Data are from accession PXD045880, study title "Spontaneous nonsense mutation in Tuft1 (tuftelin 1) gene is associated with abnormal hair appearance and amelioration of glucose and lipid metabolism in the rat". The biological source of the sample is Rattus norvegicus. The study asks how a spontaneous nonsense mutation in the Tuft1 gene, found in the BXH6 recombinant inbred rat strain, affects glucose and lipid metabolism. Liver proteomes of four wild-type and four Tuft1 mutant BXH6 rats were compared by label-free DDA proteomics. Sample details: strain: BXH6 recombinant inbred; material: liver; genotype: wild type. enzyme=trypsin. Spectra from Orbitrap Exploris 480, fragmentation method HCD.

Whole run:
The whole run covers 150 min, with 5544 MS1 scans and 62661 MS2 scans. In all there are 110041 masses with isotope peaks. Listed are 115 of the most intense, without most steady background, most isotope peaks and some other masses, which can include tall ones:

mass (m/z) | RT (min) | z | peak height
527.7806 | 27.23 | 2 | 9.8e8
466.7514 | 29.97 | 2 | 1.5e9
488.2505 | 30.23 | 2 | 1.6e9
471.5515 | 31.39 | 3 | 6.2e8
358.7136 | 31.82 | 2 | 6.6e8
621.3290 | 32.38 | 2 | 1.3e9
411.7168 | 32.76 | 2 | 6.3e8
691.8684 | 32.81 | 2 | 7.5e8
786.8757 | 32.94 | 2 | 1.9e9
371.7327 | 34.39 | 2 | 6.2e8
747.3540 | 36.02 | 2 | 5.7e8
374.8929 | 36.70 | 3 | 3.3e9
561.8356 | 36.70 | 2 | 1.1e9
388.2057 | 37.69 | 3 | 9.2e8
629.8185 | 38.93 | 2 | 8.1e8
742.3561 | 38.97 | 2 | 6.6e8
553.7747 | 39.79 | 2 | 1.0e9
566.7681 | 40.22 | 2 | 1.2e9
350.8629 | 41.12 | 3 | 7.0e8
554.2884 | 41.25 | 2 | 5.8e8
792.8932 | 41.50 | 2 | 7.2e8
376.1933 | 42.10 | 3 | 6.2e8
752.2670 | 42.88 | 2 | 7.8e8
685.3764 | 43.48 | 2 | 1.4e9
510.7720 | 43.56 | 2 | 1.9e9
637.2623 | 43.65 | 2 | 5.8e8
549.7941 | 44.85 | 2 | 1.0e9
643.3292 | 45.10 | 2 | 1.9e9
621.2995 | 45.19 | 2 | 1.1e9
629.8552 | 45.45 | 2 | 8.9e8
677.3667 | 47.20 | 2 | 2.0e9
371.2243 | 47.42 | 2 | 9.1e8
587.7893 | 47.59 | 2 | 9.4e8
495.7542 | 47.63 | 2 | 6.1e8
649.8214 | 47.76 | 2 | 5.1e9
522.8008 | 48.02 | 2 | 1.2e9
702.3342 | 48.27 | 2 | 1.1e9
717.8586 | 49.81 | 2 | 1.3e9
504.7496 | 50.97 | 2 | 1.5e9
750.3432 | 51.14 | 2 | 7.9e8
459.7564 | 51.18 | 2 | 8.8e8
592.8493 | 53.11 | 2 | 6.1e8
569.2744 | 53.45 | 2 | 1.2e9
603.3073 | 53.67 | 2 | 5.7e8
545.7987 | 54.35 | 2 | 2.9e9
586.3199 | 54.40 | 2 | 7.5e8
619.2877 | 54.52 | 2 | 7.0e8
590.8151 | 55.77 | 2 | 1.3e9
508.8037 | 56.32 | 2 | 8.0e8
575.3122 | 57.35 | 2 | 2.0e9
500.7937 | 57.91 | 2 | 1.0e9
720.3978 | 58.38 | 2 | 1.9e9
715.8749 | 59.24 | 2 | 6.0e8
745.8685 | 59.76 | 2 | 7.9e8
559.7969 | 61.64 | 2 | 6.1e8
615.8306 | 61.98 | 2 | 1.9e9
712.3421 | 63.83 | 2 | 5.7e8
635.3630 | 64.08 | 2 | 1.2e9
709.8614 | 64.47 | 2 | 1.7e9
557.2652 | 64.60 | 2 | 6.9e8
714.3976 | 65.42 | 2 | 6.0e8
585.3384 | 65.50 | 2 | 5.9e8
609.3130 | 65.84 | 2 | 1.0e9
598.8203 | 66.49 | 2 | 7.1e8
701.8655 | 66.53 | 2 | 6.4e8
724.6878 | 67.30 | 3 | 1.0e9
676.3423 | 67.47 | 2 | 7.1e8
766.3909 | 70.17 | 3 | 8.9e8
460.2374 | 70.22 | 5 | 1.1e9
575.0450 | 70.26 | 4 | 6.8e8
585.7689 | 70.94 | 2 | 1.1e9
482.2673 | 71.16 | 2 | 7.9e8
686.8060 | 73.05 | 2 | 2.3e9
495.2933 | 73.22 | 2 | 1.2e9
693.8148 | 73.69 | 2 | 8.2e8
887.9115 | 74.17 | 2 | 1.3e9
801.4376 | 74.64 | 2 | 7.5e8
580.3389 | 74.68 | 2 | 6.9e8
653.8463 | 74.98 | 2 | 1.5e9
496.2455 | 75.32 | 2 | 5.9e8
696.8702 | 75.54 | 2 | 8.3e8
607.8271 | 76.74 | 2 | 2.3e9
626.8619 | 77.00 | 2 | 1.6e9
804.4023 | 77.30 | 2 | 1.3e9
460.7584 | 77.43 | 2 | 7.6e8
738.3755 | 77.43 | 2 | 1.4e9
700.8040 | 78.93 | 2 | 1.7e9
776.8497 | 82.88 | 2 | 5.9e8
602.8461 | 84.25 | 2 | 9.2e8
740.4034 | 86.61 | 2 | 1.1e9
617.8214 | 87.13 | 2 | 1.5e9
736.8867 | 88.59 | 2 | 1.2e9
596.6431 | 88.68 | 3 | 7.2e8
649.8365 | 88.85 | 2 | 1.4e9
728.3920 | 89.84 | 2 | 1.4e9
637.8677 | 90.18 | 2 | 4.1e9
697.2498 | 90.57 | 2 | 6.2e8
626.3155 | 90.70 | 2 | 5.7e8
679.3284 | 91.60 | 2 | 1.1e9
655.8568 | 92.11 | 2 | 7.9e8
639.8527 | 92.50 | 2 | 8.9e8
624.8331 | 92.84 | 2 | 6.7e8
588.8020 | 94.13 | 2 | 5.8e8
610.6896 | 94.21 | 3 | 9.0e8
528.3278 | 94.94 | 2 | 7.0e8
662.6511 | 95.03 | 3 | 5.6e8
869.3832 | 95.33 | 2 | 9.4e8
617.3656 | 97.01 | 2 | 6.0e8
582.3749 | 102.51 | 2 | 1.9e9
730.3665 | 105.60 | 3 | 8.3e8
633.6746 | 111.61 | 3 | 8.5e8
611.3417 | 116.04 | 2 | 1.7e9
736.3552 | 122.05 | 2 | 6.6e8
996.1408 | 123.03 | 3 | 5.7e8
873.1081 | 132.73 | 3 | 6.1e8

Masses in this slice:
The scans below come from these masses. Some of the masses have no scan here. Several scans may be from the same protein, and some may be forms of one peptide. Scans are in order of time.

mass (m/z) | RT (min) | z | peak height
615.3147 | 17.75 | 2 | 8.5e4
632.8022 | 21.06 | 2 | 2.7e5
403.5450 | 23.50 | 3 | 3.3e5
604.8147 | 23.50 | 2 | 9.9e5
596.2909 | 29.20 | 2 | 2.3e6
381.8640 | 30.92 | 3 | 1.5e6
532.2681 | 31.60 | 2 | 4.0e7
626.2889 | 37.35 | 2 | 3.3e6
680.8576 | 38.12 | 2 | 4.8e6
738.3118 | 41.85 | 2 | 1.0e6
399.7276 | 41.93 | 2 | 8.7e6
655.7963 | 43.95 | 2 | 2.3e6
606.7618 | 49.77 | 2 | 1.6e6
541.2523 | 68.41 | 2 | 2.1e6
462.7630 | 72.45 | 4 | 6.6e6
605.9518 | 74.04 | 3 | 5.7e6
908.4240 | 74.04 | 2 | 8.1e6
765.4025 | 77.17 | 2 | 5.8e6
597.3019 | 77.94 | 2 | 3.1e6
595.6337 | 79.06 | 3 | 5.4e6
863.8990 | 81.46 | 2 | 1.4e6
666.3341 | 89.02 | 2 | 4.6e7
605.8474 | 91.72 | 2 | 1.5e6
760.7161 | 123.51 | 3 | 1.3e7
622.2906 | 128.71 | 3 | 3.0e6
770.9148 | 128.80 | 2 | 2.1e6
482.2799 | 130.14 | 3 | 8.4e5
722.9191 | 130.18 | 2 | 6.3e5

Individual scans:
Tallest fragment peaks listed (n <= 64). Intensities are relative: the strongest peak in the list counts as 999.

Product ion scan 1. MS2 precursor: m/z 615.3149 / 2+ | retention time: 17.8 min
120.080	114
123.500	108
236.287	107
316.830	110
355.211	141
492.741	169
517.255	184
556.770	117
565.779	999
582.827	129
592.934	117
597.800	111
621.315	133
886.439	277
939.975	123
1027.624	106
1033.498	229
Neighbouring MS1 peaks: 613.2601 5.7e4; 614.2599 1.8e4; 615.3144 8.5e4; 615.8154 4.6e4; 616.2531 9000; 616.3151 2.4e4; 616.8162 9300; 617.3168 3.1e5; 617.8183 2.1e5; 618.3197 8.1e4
Ions assigned: [(355.211, "y3 +HAK"), (621.315, "y5 +HE"), (886.439, "y8 +GHA"), (1033.498, "y9 +F"), (517.255, "y9(2+)"), (565.779, "y10(2+) +P"), (556.770, "y10-H2O(2+)"), (120.080, "imm F")]
Candidate sequences:
1. VPFGHAHEHAK (prob. 90%)
From: Armadillo repeat-containing protein 6 (Armc6, A0A9K3Y7P0)

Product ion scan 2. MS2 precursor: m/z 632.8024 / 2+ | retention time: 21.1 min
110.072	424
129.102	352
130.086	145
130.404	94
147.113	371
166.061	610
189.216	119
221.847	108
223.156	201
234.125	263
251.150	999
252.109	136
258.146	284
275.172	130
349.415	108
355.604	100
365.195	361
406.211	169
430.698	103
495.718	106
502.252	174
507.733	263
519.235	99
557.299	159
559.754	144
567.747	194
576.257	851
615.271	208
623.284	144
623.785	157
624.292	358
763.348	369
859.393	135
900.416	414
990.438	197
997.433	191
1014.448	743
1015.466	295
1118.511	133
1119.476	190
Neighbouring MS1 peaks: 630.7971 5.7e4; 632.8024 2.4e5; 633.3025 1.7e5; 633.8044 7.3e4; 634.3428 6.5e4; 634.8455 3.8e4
Ions assigned: [(147.113, "y1 +K"), (275.172, "y2 +Q"), (406.211, "y3 +M"), (763.348, "y6 +MPE"), (900.416, "y7 +H"), (1014.448, "y8 +N"), (507.733, "y8(2+)"), (576.257, "y9(2+) +H"), (251.150, "b2 +IH"), (365.195, "b3 +N"), (502.252, "b4 +H"), (859.393, "b7 +MPE"), (990.438, "b8 +M"), (495.718, "b8(2+)"), (559.754, "b9(2+) +Q"), (129.102, "y1-H2O"), (130.086, "y1-NH3"), (258.146, "y2-NH3"), (997.433, "y8-NH3"), (567.747, "y9-NH3(2+)"), (615.271, "b5-H2O"), (223.156, "a2"), (623.785, "prec-H2O(2+)"), (624.292, "prec-NH3(2+)"), (252.109, "HN internal"), (110.072, "imm H")]
Candidate sequences:
1. IHNHMPEMQK (prob. 98%)
From: OXA1L, mitochondrial inner membrane protein (Oxa1l, D3ZRH1)

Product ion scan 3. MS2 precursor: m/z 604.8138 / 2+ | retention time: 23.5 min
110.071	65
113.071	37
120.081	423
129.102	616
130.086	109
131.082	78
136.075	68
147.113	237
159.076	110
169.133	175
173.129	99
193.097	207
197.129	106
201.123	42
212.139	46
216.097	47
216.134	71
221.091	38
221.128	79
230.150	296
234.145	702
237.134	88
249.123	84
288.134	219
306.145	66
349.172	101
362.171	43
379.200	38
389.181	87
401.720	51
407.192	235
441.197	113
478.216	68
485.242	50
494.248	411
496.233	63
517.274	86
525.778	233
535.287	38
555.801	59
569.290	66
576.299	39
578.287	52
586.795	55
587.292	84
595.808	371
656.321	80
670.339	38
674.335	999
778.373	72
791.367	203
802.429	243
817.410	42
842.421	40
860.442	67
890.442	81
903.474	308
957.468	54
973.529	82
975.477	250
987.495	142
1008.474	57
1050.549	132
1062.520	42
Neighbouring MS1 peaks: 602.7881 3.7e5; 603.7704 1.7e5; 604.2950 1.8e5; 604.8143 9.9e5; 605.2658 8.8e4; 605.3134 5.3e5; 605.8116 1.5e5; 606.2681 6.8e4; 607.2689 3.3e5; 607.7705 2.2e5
Ions assigned: [(147.113, "y1 +K"), (234.145, "y2 +S"), (349.172, "y3 +D"), (478.216, "y4 +E"), (674.335, "y6 +PV"), (802.429, "y7 +K"), (401.720, "y7(2+)"), (903.474, "y8 +T"), (1050.549, "y9 +F"), (525.778, "y9(2+)"), (576.299, "y10(2+) +T"), (159.076, "b2 +GT"), (306.145, "b3 +F"), (407.192, "b4 +T"), (535.287, "b5 +K"), (860.442, "b8 +PVE"), (975.477, "b9 +D"), (1062.520, "b10 +S"), (129.102, "y1-H2O"), (130.086, "y1-NH3"), (216.134, "y2-H2O"), (656.321, "y6-H2O"), (288.134, "b3-H2O"), (389.181, "b4-H2O"), (517.274, "b5-H2O"), (957.468, "b9-H2O"), (131.082, "a2"), (379.200, "a4"), (595.808, "prec-H2O(2+)"), (169.133, "PV-CO internal"), (197.129, "PV internal"), (212.139, "TK-H2O internal"), (221.128, "TF-CO internal"), (230.150, "TK internal"), (249.123, "TF internal"), (441.197, "PVED internal"), (120.081, "imm F")]
Candidate sequences:
1. GTFTKPVEDSK (prob. 99%)
From: NADH:ubiquinone oxidoreductase subunit V3 (Ndufv3, G3V644)

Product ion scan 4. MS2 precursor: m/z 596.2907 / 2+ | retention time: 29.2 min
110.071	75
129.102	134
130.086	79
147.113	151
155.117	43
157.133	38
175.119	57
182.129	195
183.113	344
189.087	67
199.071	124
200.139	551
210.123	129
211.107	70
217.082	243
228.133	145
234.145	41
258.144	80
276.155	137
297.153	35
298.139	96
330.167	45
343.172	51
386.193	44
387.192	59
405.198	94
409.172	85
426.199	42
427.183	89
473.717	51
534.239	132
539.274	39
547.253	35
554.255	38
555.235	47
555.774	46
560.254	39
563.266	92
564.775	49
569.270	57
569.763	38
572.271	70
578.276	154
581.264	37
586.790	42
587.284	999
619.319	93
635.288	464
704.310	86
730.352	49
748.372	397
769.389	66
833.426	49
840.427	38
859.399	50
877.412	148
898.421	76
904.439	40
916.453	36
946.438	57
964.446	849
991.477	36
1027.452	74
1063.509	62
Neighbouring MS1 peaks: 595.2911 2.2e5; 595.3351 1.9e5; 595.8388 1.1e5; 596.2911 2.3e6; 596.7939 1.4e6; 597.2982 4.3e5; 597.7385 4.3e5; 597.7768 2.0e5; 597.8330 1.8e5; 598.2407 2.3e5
Ions assigned: [(147.113, "y1 +K"), (276.155, "y2 +E"), (405.198, "y3 +E"), (534.239, "y4 +E"), (635.288, "y5 +T"), (748.372, "y6 +L"), (877.412, "y7 +E"), (964.446, "y8 +S"), (1063.509, "y9 +V"), (228.133, "b2 +QV"), (129.102, "y1-H2O"), (130.086, "y1-NH3"), (258.144, "y2-H2O"), (387.192, "y3-H2O"), (859.399, "y7-H2O"), (946.438, "y8-H2O"), (473.717, "y8-H2O(2+)"), (210.123, "b2-H2O"), (211.107, "b2-NH3"), (297.153, "b3-H2O"), (298.139, "b3-NH3"), (426.199, "b4-H2O"), (427.183, "b4-NH3"), (898.421, "b8-H2O"), (1027.452, "b9-H2O"), (200.139, "a2"), (587.284, "prec-H2O(2+)"), (189.087, "SE-CO internal"), (199.071, "SE-H2O internal"), (217.082, "SE internal"), (330.167, "SEL internal")]
Candidate sequences:
1. QVSELTEEEK (prob. 99%)
From: Small ribosomal subunit protein uS7m (Mrps7, Q5I0K8)

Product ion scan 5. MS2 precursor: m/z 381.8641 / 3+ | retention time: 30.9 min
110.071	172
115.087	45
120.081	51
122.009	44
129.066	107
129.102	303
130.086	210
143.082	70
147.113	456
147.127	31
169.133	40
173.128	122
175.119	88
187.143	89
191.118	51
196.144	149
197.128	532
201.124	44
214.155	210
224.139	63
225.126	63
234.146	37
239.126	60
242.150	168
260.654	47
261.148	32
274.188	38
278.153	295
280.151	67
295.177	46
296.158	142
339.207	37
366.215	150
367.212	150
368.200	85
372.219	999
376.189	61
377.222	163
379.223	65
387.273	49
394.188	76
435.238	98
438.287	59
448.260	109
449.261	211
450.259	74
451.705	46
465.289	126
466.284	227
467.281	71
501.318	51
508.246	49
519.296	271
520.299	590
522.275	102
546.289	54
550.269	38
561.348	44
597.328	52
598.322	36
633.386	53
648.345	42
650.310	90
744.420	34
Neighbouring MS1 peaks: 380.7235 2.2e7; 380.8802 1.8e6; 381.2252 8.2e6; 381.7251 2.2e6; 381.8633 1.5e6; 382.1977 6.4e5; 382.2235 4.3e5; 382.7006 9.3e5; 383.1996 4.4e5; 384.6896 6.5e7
Ions assigned: [(175.119, "y1 +R"), (274.188, "y2 +V"), (387.273, "y3 +I"), (501.318, "y4 +N"), (650.310, "y5 +C[+45.9877]"), (394.188, "y6(2+) +H"), (451.705, "y7(2+) +D"), (508.246, "y8(2+) +L"), (339.207, "b3-H2O"), (239.126, "b4-NH3(2+)"), (376.189, "prec-NH3(3+)"), (110.071, "imm H")]
Candidate sequences:
1. KLDHC[+45.9877]NIVR (prob. 90%)
From: Glycogen synthase kinase-3 beta (Gsk3b, P18266) (or a close relative)

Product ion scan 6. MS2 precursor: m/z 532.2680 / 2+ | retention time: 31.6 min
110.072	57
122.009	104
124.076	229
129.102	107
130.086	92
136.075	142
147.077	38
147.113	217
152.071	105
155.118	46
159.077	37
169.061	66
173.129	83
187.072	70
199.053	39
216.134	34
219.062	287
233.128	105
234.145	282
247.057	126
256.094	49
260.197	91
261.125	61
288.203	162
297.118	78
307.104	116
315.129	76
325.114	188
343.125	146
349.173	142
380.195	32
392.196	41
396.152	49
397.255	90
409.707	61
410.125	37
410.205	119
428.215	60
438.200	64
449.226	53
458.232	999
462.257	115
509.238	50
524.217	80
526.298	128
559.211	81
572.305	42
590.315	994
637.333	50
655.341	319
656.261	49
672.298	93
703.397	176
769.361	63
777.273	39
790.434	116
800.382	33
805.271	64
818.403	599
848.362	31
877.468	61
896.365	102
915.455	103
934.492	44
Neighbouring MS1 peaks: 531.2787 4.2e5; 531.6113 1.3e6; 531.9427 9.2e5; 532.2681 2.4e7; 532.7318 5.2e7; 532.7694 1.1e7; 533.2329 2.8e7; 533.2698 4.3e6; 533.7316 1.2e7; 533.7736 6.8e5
Ions assigned: [(147.113, "y1 +K"), (234.145, "y2 +S"), (349.173, "y3 +D"), (462.257, "y4 +I"), (590.315, "y6 +GA"), (703.397, "y7 +I"), (790.434, "y8 +S"), (877.468, "y9 +S"), (934.492, "y10 +G"), (187.072, "b2 +EG"), (129.102, "y1-H2O"), (130.086, "y1-NH3"), (216.134, "y2-H2O"), (572.305, "y6-H2O"), (169.061, "b2-H2O"), (256.094, "b3-H2O"), (343.125, "b4-H2O"), (159.077, "a2")]
Candidate sequences:
1. EGSSIGAIDSK (prob. 99%)
From: Citrate synthase, mitochondrial (Cs, Q8VHF5)
Likely also present: C[+45.9877]PYEEHIK, 2+, precursor 532.73. Ions: b2 247.057, y2 260.197, y3 397.255, b3 410.125, y4 526.298, y5 655.341, b6 805.271, y6 818.403, y7 915.455

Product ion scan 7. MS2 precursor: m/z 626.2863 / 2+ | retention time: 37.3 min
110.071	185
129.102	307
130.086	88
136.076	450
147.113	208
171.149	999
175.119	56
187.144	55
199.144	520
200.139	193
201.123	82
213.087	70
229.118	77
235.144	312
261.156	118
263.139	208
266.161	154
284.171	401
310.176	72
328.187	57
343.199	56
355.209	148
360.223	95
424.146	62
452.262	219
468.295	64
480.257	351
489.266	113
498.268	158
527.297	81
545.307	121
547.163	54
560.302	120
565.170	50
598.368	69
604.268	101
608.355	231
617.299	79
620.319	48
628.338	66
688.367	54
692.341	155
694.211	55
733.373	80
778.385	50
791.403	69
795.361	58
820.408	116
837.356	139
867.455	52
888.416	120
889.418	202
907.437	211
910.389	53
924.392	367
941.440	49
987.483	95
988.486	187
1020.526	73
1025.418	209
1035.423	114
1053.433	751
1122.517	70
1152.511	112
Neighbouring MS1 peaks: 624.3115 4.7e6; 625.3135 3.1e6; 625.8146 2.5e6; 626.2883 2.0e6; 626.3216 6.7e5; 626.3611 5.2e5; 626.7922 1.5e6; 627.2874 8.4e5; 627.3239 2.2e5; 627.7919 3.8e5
Ions assigned: [(147.113, "y1 +K"), (261.156, "y2 +N"), (360.223, "y3 +V"), (489.266, "y4 +E"), (560.302, "y5 +A"), (688.367, "y6 +Q"), (837.356, "y7 +C[+45.9877]"), (924.392, "y8 +S"), (1053.433, "y9 +E"), (1152.511, "y10 +V"), (199.144, "b2 +VV"), (328.187, "b3 +E"), (129.102, "y1-H2O"), (130.086, "y1-NH3"), (343.199, "y3-NH3"), (1035.423, "y9-H2O"), (310.176, "b3-H2O"), (171.149, "a2")]
Candidate sequences:
1. VVESC[+45.9877]QAEVNK (prob. 90%)
From: Abraxas 2, BRISC complex subunit (Abraxas2, D4A415)

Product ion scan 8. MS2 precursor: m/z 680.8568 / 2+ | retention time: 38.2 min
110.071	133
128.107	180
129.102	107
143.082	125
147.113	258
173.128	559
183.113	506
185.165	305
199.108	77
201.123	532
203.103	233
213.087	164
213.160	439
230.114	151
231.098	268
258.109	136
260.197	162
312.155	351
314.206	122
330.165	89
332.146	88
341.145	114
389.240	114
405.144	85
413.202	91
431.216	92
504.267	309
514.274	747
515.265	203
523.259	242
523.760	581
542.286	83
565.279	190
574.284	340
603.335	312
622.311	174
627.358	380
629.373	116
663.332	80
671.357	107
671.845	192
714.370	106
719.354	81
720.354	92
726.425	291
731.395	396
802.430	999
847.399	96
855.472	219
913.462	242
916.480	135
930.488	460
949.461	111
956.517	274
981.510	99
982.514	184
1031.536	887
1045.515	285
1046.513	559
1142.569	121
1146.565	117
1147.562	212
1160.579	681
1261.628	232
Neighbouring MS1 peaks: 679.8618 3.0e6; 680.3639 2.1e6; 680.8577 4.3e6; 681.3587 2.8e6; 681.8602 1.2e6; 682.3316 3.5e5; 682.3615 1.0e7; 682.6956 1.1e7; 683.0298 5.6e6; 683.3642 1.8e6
Ions assigned: [(147.113, "y1 +K"), (260.197, "y2 +L"), (389.240, "y3 +E"), (504.267, "y4 +D"), (603.335, "y5 +V"), (731.395, "y6 +Q"), (802.430, "y7 +A"), (930.488, "y8 +Q"), (1031.536, "y9 +T"), (1160.579, "y10 +E"), (1261.628, "y11 +T"), (201.123, "b2 +VT"), (330.165, "b3 +E"), (431.216, "b4 +T"), (129.102, "y1-H2O"), (714.370, "y6-NH3"), (913.462, "y8-NH3"), (1142.569, "y10-H2O"), (622.311, "y11-H2O(2+)"), (183.113, "b2-H2O"), (312.155, "b3-H2O"), (413.202, "b4-H2O"), (173.128, "a2"), (671.845, "prec-H2O(2+)"), (203.103, "TE-CO internal"), (213.087, "TE-H2O internal"), (230.114, "TQ internal"), (231.098, "TE internal"), (332.146, "TET internal")]
Candidate sequences:
1. VTETQAQVDELK (prob. 99%)
From: Vesicle-associated membrane protein 7 (Vamp7, Q9JHW5)
Likely also present: AGEM[+15.9949]TEVLPNQR, 2+, precursor 680.82. Ions: b3 258.109, b4 405.144, y4 514.274, y5 627.358, y6 726.425, y7 855.472, y8 956.517

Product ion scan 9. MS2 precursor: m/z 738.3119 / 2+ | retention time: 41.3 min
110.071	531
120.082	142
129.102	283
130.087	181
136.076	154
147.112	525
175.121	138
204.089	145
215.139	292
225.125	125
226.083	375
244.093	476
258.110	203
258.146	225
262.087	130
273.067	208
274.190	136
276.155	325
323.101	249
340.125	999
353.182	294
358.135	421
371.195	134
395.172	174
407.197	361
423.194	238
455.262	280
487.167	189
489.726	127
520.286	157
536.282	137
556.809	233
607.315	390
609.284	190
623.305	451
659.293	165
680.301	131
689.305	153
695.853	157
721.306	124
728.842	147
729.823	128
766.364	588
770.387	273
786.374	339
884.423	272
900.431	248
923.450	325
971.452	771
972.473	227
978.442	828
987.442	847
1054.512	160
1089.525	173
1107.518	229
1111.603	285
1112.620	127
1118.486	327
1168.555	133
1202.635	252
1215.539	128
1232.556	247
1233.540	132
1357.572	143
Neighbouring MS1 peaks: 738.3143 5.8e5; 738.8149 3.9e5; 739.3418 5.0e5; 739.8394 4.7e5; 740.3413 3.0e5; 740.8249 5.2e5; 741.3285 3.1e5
Ions assigned: [(147.112, "y1 +K"), (276.155, "y2 +E"), (407.197, "y3 +M"), (520.286, "y4 +L"), (607.315, "y5 +S"), (770.387, "y6 +Y"), (884.423, "y7 +N"), (971.452, "y8 +S"), (1118.486, "y9 +M[+15.9949]"), (244.093, "b2 +EN"), (358.135, "b3 +N"), (129.102, "y1-H2O"), (130.087, "y1-NH3"), (258.146, "y2-H2O"), (226.083, "b2-H2O"), (340.125, "b3-H2O"), (487.167, "b4-H2O"), (136.076, "imm Y")]
Candidate sequences:
1. ENNM[+15.9949]SNYSLMEK (prob. 98%)
From: Sulfotransferase 2A2 (Sult2a2, P50235)

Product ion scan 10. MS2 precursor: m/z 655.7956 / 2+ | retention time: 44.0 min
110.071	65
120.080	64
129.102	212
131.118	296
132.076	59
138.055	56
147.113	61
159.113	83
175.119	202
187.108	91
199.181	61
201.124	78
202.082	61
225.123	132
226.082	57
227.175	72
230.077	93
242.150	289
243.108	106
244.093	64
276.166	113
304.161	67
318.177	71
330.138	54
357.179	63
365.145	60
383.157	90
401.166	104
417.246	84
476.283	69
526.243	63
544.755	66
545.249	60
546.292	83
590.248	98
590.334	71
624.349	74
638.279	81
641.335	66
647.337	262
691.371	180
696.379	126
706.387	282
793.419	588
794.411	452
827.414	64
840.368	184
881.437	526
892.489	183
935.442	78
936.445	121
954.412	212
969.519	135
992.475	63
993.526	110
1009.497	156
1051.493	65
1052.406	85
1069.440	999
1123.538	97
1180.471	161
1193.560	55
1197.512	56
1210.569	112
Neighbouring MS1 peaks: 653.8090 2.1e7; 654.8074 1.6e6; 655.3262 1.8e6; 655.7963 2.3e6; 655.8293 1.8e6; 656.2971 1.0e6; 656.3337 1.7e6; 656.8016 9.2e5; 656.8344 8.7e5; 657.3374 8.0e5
Ions assigned: [(175.119, "y1 +R"), (276.166, "y2 +T"), (476.283, "y4 +SI"), (590.334, "y5 +N"), (691.371, "y6 +T"), (840.368, "y7 +C[+45.9877]"), (954.412, "y8 +N"), (1069.440, "y9 +D"), (1197.512, "y10 +Q"), (242.150, "b2 +LQ"), (357.179, "b3 +D"), (1052.406, "y9-NH3"), (1180.471, "y10-NH3"), (590.248, "y10-H2O(2+)"), (225.123, "b2-NH3")]
Candidate sequences:
1. LQDNC[+45.9877]TNSITR (prob. 99%)
From: Transmembrane protein 120A (Tmem120a, Q5HZE2)

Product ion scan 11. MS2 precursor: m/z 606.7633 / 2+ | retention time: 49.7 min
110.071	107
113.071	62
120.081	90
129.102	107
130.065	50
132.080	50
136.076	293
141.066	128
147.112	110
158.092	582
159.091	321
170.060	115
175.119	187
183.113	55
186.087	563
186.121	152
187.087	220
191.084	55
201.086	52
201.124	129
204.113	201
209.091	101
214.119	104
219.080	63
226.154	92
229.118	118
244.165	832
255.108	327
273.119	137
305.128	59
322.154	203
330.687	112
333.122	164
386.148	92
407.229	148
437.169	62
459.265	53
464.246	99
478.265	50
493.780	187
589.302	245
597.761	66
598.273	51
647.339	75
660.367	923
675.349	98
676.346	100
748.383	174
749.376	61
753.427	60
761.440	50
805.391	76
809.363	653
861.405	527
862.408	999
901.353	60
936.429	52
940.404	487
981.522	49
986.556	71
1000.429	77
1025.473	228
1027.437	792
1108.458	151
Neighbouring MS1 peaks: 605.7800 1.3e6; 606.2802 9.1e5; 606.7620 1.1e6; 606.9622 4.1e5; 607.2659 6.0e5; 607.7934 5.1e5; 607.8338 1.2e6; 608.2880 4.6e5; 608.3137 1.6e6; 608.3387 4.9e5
Ions assigned: [(175.119, "y1 +R"), (464.246, "y4 +STT"), (660.367, "y6 +PV"), (330.687, "y6(2+)"), (809.363, "y7 +C[+45.9877]"), (940.404, "y8 +M"), (1027.437, "y9 +S"), (186.087, "b2 +NA"), (273.119, "b3 +S"), (255.108, "b3-H2O"), (386.148, "b4-H2O"), (158.092, "a2"), (597.761, "prec-H2O(2+)")]
Candidate sequences:
1. NASMC[+45.9877]PVSTTR (prob. 99%)
From: Caspase-7 (Casp7, A6JI19)

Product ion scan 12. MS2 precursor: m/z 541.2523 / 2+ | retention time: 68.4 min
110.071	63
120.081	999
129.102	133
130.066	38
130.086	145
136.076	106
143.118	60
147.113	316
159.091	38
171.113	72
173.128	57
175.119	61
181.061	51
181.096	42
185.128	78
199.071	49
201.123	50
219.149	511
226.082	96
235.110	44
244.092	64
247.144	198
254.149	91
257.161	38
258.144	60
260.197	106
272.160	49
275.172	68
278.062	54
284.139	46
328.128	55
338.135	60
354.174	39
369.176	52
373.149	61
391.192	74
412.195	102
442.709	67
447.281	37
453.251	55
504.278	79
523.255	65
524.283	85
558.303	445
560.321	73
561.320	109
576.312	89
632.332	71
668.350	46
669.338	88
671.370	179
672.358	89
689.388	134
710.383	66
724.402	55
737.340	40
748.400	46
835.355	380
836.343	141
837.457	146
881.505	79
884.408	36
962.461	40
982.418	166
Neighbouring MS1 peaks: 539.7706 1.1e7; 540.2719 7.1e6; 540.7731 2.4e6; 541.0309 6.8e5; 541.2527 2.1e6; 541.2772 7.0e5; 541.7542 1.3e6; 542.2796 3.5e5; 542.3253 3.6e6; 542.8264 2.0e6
Ions assigned: [(147.113, "y1 +K"), (275.172, "y2 +Q"), (558.303, "y4 +PW"), (835.355, "y6 +C[+45.9877]Q"), (982.418, "y7 +F"), (247.144, "b2 +VF"), (129.102, "y1-H2O"), (130.086, "y1-NH3"), (257.161, "y2-H2O"), (258.144, "y2-NH3"), (669.338, "y5-NH3"), (219.149, "a2"), (278.062, "C[+45.9877]Q internal"), (284.139, "PW internal"), (412.195, "QPW internal"), (120.081, "imm F"), (159.091, "imm W")]
Candidate sequences:
1. VFC[+45.9877]QPWQK (prob. 99%)
From: Complement factor I (Cfi, Q9WUW3)

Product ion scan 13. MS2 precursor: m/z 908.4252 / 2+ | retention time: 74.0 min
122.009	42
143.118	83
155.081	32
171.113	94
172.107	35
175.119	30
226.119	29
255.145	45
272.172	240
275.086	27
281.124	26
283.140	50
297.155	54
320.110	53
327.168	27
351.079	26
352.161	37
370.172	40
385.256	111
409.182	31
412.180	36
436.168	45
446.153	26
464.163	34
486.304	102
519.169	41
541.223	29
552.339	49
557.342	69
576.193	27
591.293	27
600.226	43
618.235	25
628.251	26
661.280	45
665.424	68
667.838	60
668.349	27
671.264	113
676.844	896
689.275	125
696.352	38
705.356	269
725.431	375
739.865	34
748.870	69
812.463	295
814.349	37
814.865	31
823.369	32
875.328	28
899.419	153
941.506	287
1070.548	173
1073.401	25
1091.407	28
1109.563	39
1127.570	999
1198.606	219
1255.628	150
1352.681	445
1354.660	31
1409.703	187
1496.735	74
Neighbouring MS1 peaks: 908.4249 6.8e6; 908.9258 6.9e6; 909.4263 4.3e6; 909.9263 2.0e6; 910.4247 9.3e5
Ions assigned: [(175.119, "y1 +R"), (272.172, "y2 +P"), (385.256, "y3 +L"), (486.304, "y4 +T"), (557.342, "y5 +A"), (725.431, "y7 +PA"), (812.463, "y8 +S"), (941.506, "y9 +E"), (1070.548, "y10 +E"), (1127.570, "y11 +G"), (1198.606, "y12 +A"), (1255.628, "y13 +G"), (1352.681, "y14 +P"), (676.844, "y14(2+)"), (1409.703, "y15 +G"), (705.356, "y15(2+)"), (1496.735, "y16 +S"), (748.870, "y16(2+)"), (823.369, "y17(2+) +C[+45.9877]"), (171.113, "b2 +GL"), (320.110, "b3 +C[+45.9877]"), (464.163, "b5 +SG"), (618.235, "b7 +PG"), (689.275, "b8 +A"), (1091.407, "b12"), (255.145, "y2-NH3"), (1109.563, "y11-H2O"), (591.293, "y12-NH3(2+)"), (667.838, "y14-H2O(2+)"), (696.352, "y15-H2O(2+)"), (739.865, "y16-H2O(2+)"), (446.153, "b5-H2O"), (600.226, "b7-H2O"), (671.264, "b8-H2O"), (1073.401, "b12-H2O"), (143.118, "a2"), (436.168, "a5"), (661.280, "a8"), (899.419, "prec-H2O(2+)"), (155.081, "GP internal"), (226.119, "PGA internal"), (283.140, "GPGA internal"), (327.168, "SPAA internal"), (412.180, "PGAGE internal"), (541.223, "PGAGEE internal")]
Candidate sequences:
1. GLC[+45.9877]SGPGAGEESPAATLPR (prob. 99%)
From: Membrane-associated progesterone receptor component 2 (Pgrmc2, Q5XIU9)

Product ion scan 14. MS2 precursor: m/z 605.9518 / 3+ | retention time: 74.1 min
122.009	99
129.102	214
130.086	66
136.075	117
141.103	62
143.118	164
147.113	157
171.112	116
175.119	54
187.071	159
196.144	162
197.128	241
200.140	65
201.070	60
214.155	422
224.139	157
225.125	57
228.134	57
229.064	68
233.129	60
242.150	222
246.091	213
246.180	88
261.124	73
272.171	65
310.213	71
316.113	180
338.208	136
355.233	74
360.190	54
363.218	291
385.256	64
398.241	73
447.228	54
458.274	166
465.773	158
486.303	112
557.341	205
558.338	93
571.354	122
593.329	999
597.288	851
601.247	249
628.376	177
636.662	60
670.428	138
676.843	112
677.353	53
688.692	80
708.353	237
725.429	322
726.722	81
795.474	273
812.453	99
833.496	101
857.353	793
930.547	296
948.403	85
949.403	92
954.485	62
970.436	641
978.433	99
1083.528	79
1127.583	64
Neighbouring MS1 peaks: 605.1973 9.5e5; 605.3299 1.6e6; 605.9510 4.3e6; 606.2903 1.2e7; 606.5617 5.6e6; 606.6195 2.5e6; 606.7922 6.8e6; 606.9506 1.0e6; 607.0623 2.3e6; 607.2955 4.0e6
Same neutral mass as scan 13, at another charge and at about the same time. Recurring here: scan 13's b2, y1, y2, y3, y4, y5, y7 and y14(2+).
Ions assigned: [(175.119, "y1 +R"), (272.171, "y2 +P"), (385.256, "y3 +L"), (486.303, "y4 +T"), (557.341, "y5 +A"), (628.376, "y6 +A"), (725.429, "y7 +P"), (363.218, "y7(2+)"), (676.843, "y14(2+)"), (171.112, "b2 +GL"), (143.118, "a2")]
Candidate sequences:
1. GLC[+45.9877]SGPGAGEESPAATLPR (prob. 99%)
From: Membrane-associated progesterone receptor component 2 (Pgrmc2, Q5XIU9)
Likely also present: QLIC[+45.9877]DPSYVK, 2+, precursor 606.29. Ions: y1 147.113, b2 242.150, y2 246.180, b3 355.233, y5 593.329, y6 708.353, y7 857.353, y8 970.436

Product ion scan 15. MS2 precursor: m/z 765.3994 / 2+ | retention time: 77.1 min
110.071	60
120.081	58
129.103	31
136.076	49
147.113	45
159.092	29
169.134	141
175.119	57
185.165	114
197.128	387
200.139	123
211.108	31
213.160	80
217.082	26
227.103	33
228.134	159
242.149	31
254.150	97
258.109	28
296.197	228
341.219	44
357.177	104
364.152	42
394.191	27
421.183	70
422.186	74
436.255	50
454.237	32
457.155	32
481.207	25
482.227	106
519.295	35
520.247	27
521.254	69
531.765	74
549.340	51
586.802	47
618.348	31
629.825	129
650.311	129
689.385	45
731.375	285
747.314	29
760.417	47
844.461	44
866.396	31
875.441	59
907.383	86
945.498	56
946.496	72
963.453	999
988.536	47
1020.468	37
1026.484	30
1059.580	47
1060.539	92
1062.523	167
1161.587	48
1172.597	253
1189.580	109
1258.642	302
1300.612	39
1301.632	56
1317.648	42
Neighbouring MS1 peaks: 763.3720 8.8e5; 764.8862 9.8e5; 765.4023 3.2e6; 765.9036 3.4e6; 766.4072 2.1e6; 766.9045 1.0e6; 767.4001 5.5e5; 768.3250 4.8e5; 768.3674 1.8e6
Ions assigned: [(147.113, "y1 +K"), (519.295, "y4 +LQM"), (731.375, "y6 +PD"), (844.461, "y7 +L"), (945.498, "y8 +T"), (1060.539, "y9 +D"), (1189.580, "y10 +E"), (1317.648, "y11 +Q"), (213.160, "b2 +VL"), (341.219, "b3 +Q"), (129.103, "y1-H2O"), (1300.612, "y11-NH3"), (650.311, "y11-H2O(2+)"), (185.165, "a2")]
Candidate sequences:
1. VLQEDTLPDLQMK (prob. 99%)
From: Basigin (Bsg, P26453)

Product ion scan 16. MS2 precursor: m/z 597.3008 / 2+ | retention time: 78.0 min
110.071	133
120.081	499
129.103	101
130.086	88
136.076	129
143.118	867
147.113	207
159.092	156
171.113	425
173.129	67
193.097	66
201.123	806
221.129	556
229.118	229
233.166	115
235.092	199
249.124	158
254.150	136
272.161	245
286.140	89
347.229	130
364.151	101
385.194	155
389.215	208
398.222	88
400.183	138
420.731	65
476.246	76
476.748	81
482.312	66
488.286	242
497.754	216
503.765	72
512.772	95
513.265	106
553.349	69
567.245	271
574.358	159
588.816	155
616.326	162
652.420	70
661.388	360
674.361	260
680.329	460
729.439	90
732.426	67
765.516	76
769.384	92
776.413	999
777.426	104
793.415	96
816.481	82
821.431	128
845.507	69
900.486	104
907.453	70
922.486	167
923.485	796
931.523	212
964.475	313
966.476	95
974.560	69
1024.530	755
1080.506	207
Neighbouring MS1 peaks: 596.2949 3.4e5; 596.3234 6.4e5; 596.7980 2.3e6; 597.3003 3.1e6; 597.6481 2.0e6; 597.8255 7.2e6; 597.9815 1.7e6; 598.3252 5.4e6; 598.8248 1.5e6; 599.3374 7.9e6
Ions assigned: [(147.113, "y1 +K"), (816.481, "y8"), (1080.506, "y10 +C[+45.9877]D"), (129.103, "y1-H2O"), (130.086, "y1-NH3"), (235.092, "a2")]
Candidate sequences:
1. LC[+45.9877]DSGELVAIK (prob. 90%)
From: Glycogen synthase kinase-3 beta (Gsk3b, P18266)
Likely also present: DIGNIISDAM[+15.9949]K, 2+, precursor 596.80. Ions: b2 229.118, b3 286.140, b4 400.183, b5 513.265, y5 567.245, y6 680.329, y7 793.415, y8 907.453, y9 964.475

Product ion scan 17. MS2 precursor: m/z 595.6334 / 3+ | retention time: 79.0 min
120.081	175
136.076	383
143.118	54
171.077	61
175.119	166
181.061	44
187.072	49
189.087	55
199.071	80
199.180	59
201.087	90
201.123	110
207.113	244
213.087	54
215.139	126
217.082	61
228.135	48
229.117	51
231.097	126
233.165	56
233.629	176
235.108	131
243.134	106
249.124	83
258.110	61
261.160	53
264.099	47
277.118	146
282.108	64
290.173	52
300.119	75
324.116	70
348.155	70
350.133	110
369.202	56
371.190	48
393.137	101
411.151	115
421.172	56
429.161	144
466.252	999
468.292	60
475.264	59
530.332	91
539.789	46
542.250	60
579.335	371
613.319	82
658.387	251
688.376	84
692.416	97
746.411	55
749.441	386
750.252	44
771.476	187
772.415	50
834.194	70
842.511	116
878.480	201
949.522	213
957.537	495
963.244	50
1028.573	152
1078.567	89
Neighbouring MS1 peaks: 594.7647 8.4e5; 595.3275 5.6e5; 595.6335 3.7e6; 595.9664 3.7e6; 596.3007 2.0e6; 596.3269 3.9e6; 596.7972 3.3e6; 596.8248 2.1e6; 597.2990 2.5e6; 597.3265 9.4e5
Ions assigned: [(175.119, "y1 +R"), (369.202, "y3 +GH"), (466.252, "y4 +P"), (233.629, "y4(2+)"), (579.335, "y5 +L"), (290.173, "y5(2+)"), (692.416, "y6 +I"), (749.441, "y7 +G"), (878.480, "y8 +E"), (949.522, "y9 +A"), (475.264, "y9(2+)"), (1078.567, "y10 +E"), (539.789, "y10(2+)"), (613.319, "y11(2+) +F"), (217.082, "b2 +ES"), (199.071, "b2-H2O"), (300.119, "b3-H2O"), (429.161, "b4-H2O"), (542.250, "b5-H2O"), (189.087, "a2"), (187.072, "EG internal"), (201.087, "EA internal"), (213.087, "TE-H2O internal"), (215.139, "EL-CO internal"), (231.097, "TE internal"), (233.165, "LF-CO internal"), (243.134, "EL internal"), (249.124, "FE-CO internal"), (258.110, "AEG internal"), (261.160, "LF internal"), (277.118, "FE internal"), (348.155, "FEA internal"), (371.190, "AEGI internal"), (120.081, "imm F")]
Candidate sequences:
1. ESTELFEAEGILPGHR (prob. 99%)
From: NADH:ubiquinone oxidoreductase subunit V3 (Ndufv3, G3V644)

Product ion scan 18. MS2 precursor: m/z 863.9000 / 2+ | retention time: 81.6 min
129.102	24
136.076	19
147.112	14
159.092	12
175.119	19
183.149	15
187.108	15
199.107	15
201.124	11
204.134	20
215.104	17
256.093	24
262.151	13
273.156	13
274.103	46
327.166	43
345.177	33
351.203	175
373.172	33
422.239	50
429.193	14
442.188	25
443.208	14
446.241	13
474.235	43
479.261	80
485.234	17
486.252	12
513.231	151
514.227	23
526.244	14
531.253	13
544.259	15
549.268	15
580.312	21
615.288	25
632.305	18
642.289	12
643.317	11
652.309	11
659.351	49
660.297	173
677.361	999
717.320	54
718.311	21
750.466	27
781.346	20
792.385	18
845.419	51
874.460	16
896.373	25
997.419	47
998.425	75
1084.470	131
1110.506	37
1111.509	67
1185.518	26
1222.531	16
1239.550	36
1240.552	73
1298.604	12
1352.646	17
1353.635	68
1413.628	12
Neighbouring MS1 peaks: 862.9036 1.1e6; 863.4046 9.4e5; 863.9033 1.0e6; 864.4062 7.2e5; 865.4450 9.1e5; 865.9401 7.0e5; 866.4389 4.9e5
Ions assigned: [(175.119, "y1 +R"), (1084.470, "y9"), (1185.518, "y10 +T"), (1298.604, "y11 +L"), (1413.628, "y12 +D"), (215.104, "b2 +VD"), (429.193, "b4 +VD"), (187.108, "a2"), (136.076, "imm Y")]
Candidate sequences:
1. VDVDLTPGSFDDQYR (prob. 90%)
From: NAD(P)(+)--arginine ADP-ribosyltransferase (Art4, F1MA10)

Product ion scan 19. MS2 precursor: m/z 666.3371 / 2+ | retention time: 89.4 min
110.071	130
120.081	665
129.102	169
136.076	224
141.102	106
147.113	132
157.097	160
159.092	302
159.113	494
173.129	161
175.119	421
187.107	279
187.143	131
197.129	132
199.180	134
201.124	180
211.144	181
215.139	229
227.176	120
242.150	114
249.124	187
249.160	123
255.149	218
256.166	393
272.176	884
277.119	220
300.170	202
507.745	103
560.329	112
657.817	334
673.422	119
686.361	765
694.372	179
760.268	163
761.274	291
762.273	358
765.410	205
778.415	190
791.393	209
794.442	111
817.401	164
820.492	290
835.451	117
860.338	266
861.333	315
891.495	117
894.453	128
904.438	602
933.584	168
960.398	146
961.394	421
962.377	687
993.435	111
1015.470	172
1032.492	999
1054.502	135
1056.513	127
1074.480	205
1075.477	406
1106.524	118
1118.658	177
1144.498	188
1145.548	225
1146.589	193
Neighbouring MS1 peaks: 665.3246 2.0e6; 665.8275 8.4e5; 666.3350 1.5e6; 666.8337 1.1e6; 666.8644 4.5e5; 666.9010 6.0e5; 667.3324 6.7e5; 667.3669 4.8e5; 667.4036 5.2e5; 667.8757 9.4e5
Ions assigned: [(175.119, "y1 +R"), (686.361, "y5"), (817.401, "y6 +M"), (904.438, "y7 +S"), (1032.492, "y8 +Q"), (300.170, "b2 +WI"), (1015.470, "y8-NH3"), (507.745, "y8-H2O(2+)"), (272.176, "a2"), (657.817, "prec-NH3(2+)"), (159.092, "imm W")]
Candidate sequences:
1. WIQSMPIWDR (prob. 99%)
From: Sulfotransferase 2A2 (Sult2a2, P50235)

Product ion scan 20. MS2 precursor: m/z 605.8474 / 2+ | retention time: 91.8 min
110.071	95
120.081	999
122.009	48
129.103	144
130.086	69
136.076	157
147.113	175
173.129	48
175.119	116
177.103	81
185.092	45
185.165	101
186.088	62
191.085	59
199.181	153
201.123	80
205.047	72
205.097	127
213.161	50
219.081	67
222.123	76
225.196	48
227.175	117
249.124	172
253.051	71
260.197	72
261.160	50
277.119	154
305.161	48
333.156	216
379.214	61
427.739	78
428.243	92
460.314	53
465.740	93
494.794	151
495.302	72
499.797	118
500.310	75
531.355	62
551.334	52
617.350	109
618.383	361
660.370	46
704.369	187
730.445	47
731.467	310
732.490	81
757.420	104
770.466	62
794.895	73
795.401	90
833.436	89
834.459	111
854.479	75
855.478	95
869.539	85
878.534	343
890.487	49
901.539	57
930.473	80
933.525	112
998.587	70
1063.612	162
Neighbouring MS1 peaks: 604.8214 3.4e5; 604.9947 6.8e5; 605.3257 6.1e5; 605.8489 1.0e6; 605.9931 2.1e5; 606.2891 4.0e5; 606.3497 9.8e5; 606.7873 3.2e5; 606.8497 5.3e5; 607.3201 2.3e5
Ions assigned: [(147.113, "y1 +K"), (260.197, "y2 +L"), (460.314, "y4 +SL"), (531.355, "y5 +A"), (618.383, "y6 +S"), (731.467, "y7 +L"), (878.534, "y8 +F"), (1063.612, "y10 +GQ"), (205.097, "b2 +FG"), (333.156, "b3 +Q"), (129.103, "y1-H2O"), (130.086, "y1-NH3"), (494.794, "y9-H2O(2+)"), (177.103, "a2"), (305.161, "a3"), (173.129, "LS-CO internal"), (186.088, "GQ internal"), (199.181, "LL-CO internal"), (201.123, "LS internal"), (227.175, "LL internal"), (261.160, "FL internal"), (120.081, "imm F")]
Candidate sequences:
1. FGQFLSASLLK (prob. 99%)
From: NAD(P)(+)--arginine ADP-ribosyltransferase (Art4, F1MA10)

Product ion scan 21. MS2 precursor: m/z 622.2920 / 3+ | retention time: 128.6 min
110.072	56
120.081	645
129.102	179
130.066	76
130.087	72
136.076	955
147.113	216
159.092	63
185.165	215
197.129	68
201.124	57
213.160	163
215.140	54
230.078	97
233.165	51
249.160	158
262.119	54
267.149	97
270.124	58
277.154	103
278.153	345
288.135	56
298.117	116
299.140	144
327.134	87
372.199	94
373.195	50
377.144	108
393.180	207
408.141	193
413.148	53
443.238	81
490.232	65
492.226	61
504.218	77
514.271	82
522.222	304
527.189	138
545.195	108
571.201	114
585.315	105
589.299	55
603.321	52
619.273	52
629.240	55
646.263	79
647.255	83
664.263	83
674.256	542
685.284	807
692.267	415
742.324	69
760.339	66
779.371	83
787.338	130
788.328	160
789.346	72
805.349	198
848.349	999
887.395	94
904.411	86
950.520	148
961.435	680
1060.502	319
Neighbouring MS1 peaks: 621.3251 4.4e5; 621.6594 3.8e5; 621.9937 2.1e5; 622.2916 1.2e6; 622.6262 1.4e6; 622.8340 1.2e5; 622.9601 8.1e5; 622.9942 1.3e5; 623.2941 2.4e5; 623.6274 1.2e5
Ions assigned: [(147.113, "y1 +K"), (278.153, "y2 +M"), (393.180, "y3 +D"), (522.222, "y4 +E"), (685.284, "y5 +Y"), (848.349, "y6 +Y"), (961.435, "y7 +L"), (1060.502, "y8 +V"), (545.195, "b4"), (692.267, "b5 +F"), (805.349, "b6 +L"), (904.411, "b7 +V"), (129.102, "y1-H2O"), (130.087, "y1-NH3"), (504.218, "y4-H2O"), (298.117, "b2-H2O"), (413.148, "b3-H2O"), (527.189, "b4-H2O"), (674.256, "b5-H2O"), (787.338, "b6-H2O"), (788.328, "b6-NH3"), (887.395, "b7-NH3"), (288.135, "a2"), (185.165, "LV-CO internal"), (213.160, "LV internal"), (230.078, "DN internal"), (249.160, "LY-CO internal"), (262.119, "NF internal"), (277.154, "LY internal"), (299.140, "YY-CO internal"), (327.134, "YY internal"), (377.144, "DNF internal"), (408.141, "YED internal"), (490.232, "DNFL internal"), (571.201, "YYED internal"), (120.081, "imm F"), (136.076, "imm Y"), (159.092, "imm W")]
Candidate sequences:
1. EWDNFLVLYYEDMK (prob. 99%)
From: Sulfotransferase 2A2 (Sult2a2, P50235)

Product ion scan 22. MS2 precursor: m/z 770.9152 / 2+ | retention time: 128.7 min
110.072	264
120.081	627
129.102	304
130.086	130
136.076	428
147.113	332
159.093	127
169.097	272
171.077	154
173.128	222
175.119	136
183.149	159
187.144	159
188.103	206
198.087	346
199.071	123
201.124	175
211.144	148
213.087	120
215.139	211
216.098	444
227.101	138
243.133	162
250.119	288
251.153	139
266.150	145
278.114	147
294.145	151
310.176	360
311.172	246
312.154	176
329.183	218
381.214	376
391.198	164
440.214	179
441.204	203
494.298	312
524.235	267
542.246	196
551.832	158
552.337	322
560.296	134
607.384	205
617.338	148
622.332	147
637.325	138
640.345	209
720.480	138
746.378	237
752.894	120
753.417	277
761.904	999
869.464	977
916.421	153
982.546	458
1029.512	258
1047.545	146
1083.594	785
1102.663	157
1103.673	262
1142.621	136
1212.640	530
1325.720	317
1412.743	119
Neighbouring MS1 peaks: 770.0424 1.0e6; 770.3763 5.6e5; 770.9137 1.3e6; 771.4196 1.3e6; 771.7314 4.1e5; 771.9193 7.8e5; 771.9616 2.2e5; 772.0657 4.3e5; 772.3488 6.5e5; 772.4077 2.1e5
Ions assigned: [(147.113, "y1 +K"), (310.176, "y2 +Y"), (381.214, "y3 +A"), (494.298, "y4 +L"), (607.384, "y5 +L"), (869.464, "y7 +C[+45.9877]L"), (982.546, "y8 +I"), (1083.594, "y9 +T"), (1212.640, "y10 +E"), (1325.720, "y11 +L"), (1412.743, "y12 +S"), (216.098, "b2 +QS"), (329.183, "b3 +L"), (129.102, "y1-H2O"), (130.086, "y1-NH3"), (198.087, "b2-H2O"), (199.071, "b2-NH3"), (311.172, "b3-H2O"), (312.154, "b3-NH3"), (440.214, "b4-H2O"), (542.246, "b5-NH3"), (916.421, "b8-H2O"), (1029.512, "b9-H2O"), (188.103, "a2"), (761.904, "prec-H2O(2+)"), (173.128, "SL-CO internal"), (187.144, "TI-CO internal"), (201.124, "SL internal"), (215.139, "TI internal"), (243.133, "LE internal"), (136.076, "imm Y")]
Candidate sequences:
1. QSLETIC[+45.9877]LLLAYK (prob. 99%)
From: Serine/threonine-protein phosphatase PP1-gamma catalytic subunit (Ppp1cc, P63088) (or a close relative)

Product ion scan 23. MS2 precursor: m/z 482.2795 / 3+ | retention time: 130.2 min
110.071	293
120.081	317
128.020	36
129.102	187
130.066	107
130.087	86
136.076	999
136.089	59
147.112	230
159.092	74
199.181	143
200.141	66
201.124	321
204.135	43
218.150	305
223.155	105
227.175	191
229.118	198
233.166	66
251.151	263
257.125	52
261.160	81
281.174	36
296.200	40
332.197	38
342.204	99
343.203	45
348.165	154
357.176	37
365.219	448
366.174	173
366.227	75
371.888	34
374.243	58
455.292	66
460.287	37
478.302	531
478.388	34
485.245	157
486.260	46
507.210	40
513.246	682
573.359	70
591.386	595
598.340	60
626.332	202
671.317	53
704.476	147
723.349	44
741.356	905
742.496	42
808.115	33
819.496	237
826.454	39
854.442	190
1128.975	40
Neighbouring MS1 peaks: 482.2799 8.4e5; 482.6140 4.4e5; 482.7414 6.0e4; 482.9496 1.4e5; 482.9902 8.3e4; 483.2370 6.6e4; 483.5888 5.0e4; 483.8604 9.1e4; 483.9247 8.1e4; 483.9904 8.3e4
Ions assigned: [(147.112, "y1 +K"), (218.150, "y2 +A"), (365.219, "y3 +F"), (478.302, "y4 +L"), (591.386, "y5 +L"), (296.200, "y5(2+)"), (704.476, "y6 +I"), (819.496, "y7 +D"), (251.151, "b2 +HL"), (366.174, "b3 +D"), (513.246, "b4 +F"), (257.125, "b4(2+)"), (626.332, "b5 +L"), (741.356, "b6 +D"), (854.442, "b7 +I"), (129.102, "y1-H2O"), (130.087, "y1-NH3"), (200.141, "y2-H2O"), (201.124, "y2-NH3"), (348.165, "b3-H2O"), (723.349, "b6-H2O"), (223.155, "a2"), (598.340, "a5"), (199.181, "IL-CO internal"), (227.175, "IL internal"), (229.118, "LD internal"), (233.166, "FL-CO internal"), (261.160, "FL internal"), (332.197, "LFA internal"), (342.204, "LDI internal"), (374.243, "LLF internal"), (110.071, "imm H"), (120.081, "imm F")]
Candidate sequences:
1. HLDFLDILLFAK (prob. 99%)
From: Cytochrome P450 4A2 (Cyp4a2, P20816) (or a close relative)

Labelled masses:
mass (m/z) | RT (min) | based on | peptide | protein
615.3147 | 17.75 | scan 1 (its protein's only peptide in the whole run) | VPFGHAHEHAK | Armc6 (rests on one peptide)
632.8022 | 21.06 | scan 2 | IHNHMPEMQK | Oxa1l
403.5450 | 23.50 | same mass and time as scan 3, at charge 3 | GTFTKPVEDSK | Ndufv3
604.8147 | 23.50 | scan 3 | GTFTKPVEDSK | Ndufv3
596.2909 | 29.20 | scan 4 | QVSELTEEEK | Mrps7
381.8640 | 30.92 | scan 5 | KLDHC[+45.9877]NIVR | Gsk3b (or a close relative)
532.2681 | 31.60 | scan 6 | EGSSIGAIDSK | Cs
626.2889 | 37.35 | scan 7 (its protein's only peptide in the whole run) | VVESC[+45.9877]QAEVNK | Abraxas2 (rests on one peptide)
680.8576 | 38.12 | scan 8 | VTETQAQVDELK | Vamp7
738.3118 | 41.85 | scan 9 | ENNM[+15.9949]SNYSLMEK | Sult2a2
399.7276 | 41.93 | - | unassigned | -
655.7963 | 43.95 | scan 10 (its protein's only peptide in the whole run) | LQDNC[+45.9877]TNSITR | Tmem120a (rests on one peptide)
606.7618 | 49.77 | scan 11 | NASMC[+45.9877]PVSTTR | Casp7
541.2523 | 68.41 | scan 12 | VFC[+45.9877]QPWQK | Cfi
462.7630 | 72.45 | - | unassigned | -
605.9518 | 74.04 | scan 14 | GLC[+45.9877]SGPGAGEESPAATLPR | Pgrmc2
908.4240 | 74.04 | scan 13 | GLC[+45.9877]SGPGAGEESPAATLPR | Pgrmc2
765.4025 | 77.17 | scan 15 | VLQEDTLPDLQMK | Bsg
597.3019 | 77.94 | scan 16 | LC[+45.9877]DSGELVAIK | Gsk3b
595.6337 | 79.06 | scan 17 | ESTELFEAEGILPGHR | Ndufv3
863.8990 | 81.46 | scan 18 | VDVDLTPGSFDDQYR | Art4
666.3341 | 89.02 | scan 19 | WIQSMPIWDR | Sult2a2
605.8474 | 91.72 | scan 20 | FGQFLSASLLK | Art4
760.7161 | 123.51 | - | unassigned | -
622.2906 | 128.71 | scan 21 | EWDNFLVLYYEDMK | Sult2a2
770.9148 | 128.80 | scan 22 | QSLETIC[+45.9877]LLLAYK | Ppp1cc (or a close relative)
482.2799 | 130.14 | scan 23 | HLDFLDILLFAK | Cyp4a2 (or a close relative)
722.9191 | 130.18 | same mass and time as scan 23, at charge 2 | HLDFLDILLFAK | Cyp4a2 (or a close relative)

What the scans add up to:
- Scans 3 and 17: 2 peptides of NADH:ubiquinone oxidoreductase subunit V3 (Ndufv3, G3V644). These scans cover residues 221-231 and 269-284 of its 458 residues.
- Scans 5 and 16: 2 peptides of Glycogen synthase kinase-3 beta (Gsk3b, P18266). These scans cover residues 75-85 and 103-111 of its 420 residues. 1 of the peptides could also come from a close relative.
- Scans 9, 19 and 21: 3 peptides of Sulfotransferase 2A2 (Sult2a2, P50235). These scans cover residues 65-74, 175-188 and 225-236 of its 285 residues.
- Scans 18 and 20: 2 peptides of NAD(P)(+)--arginine ADP-ribosyltransferase (Art4, F1MA10). These scans cover residues 38-52 and 189-199 of its 306 residues.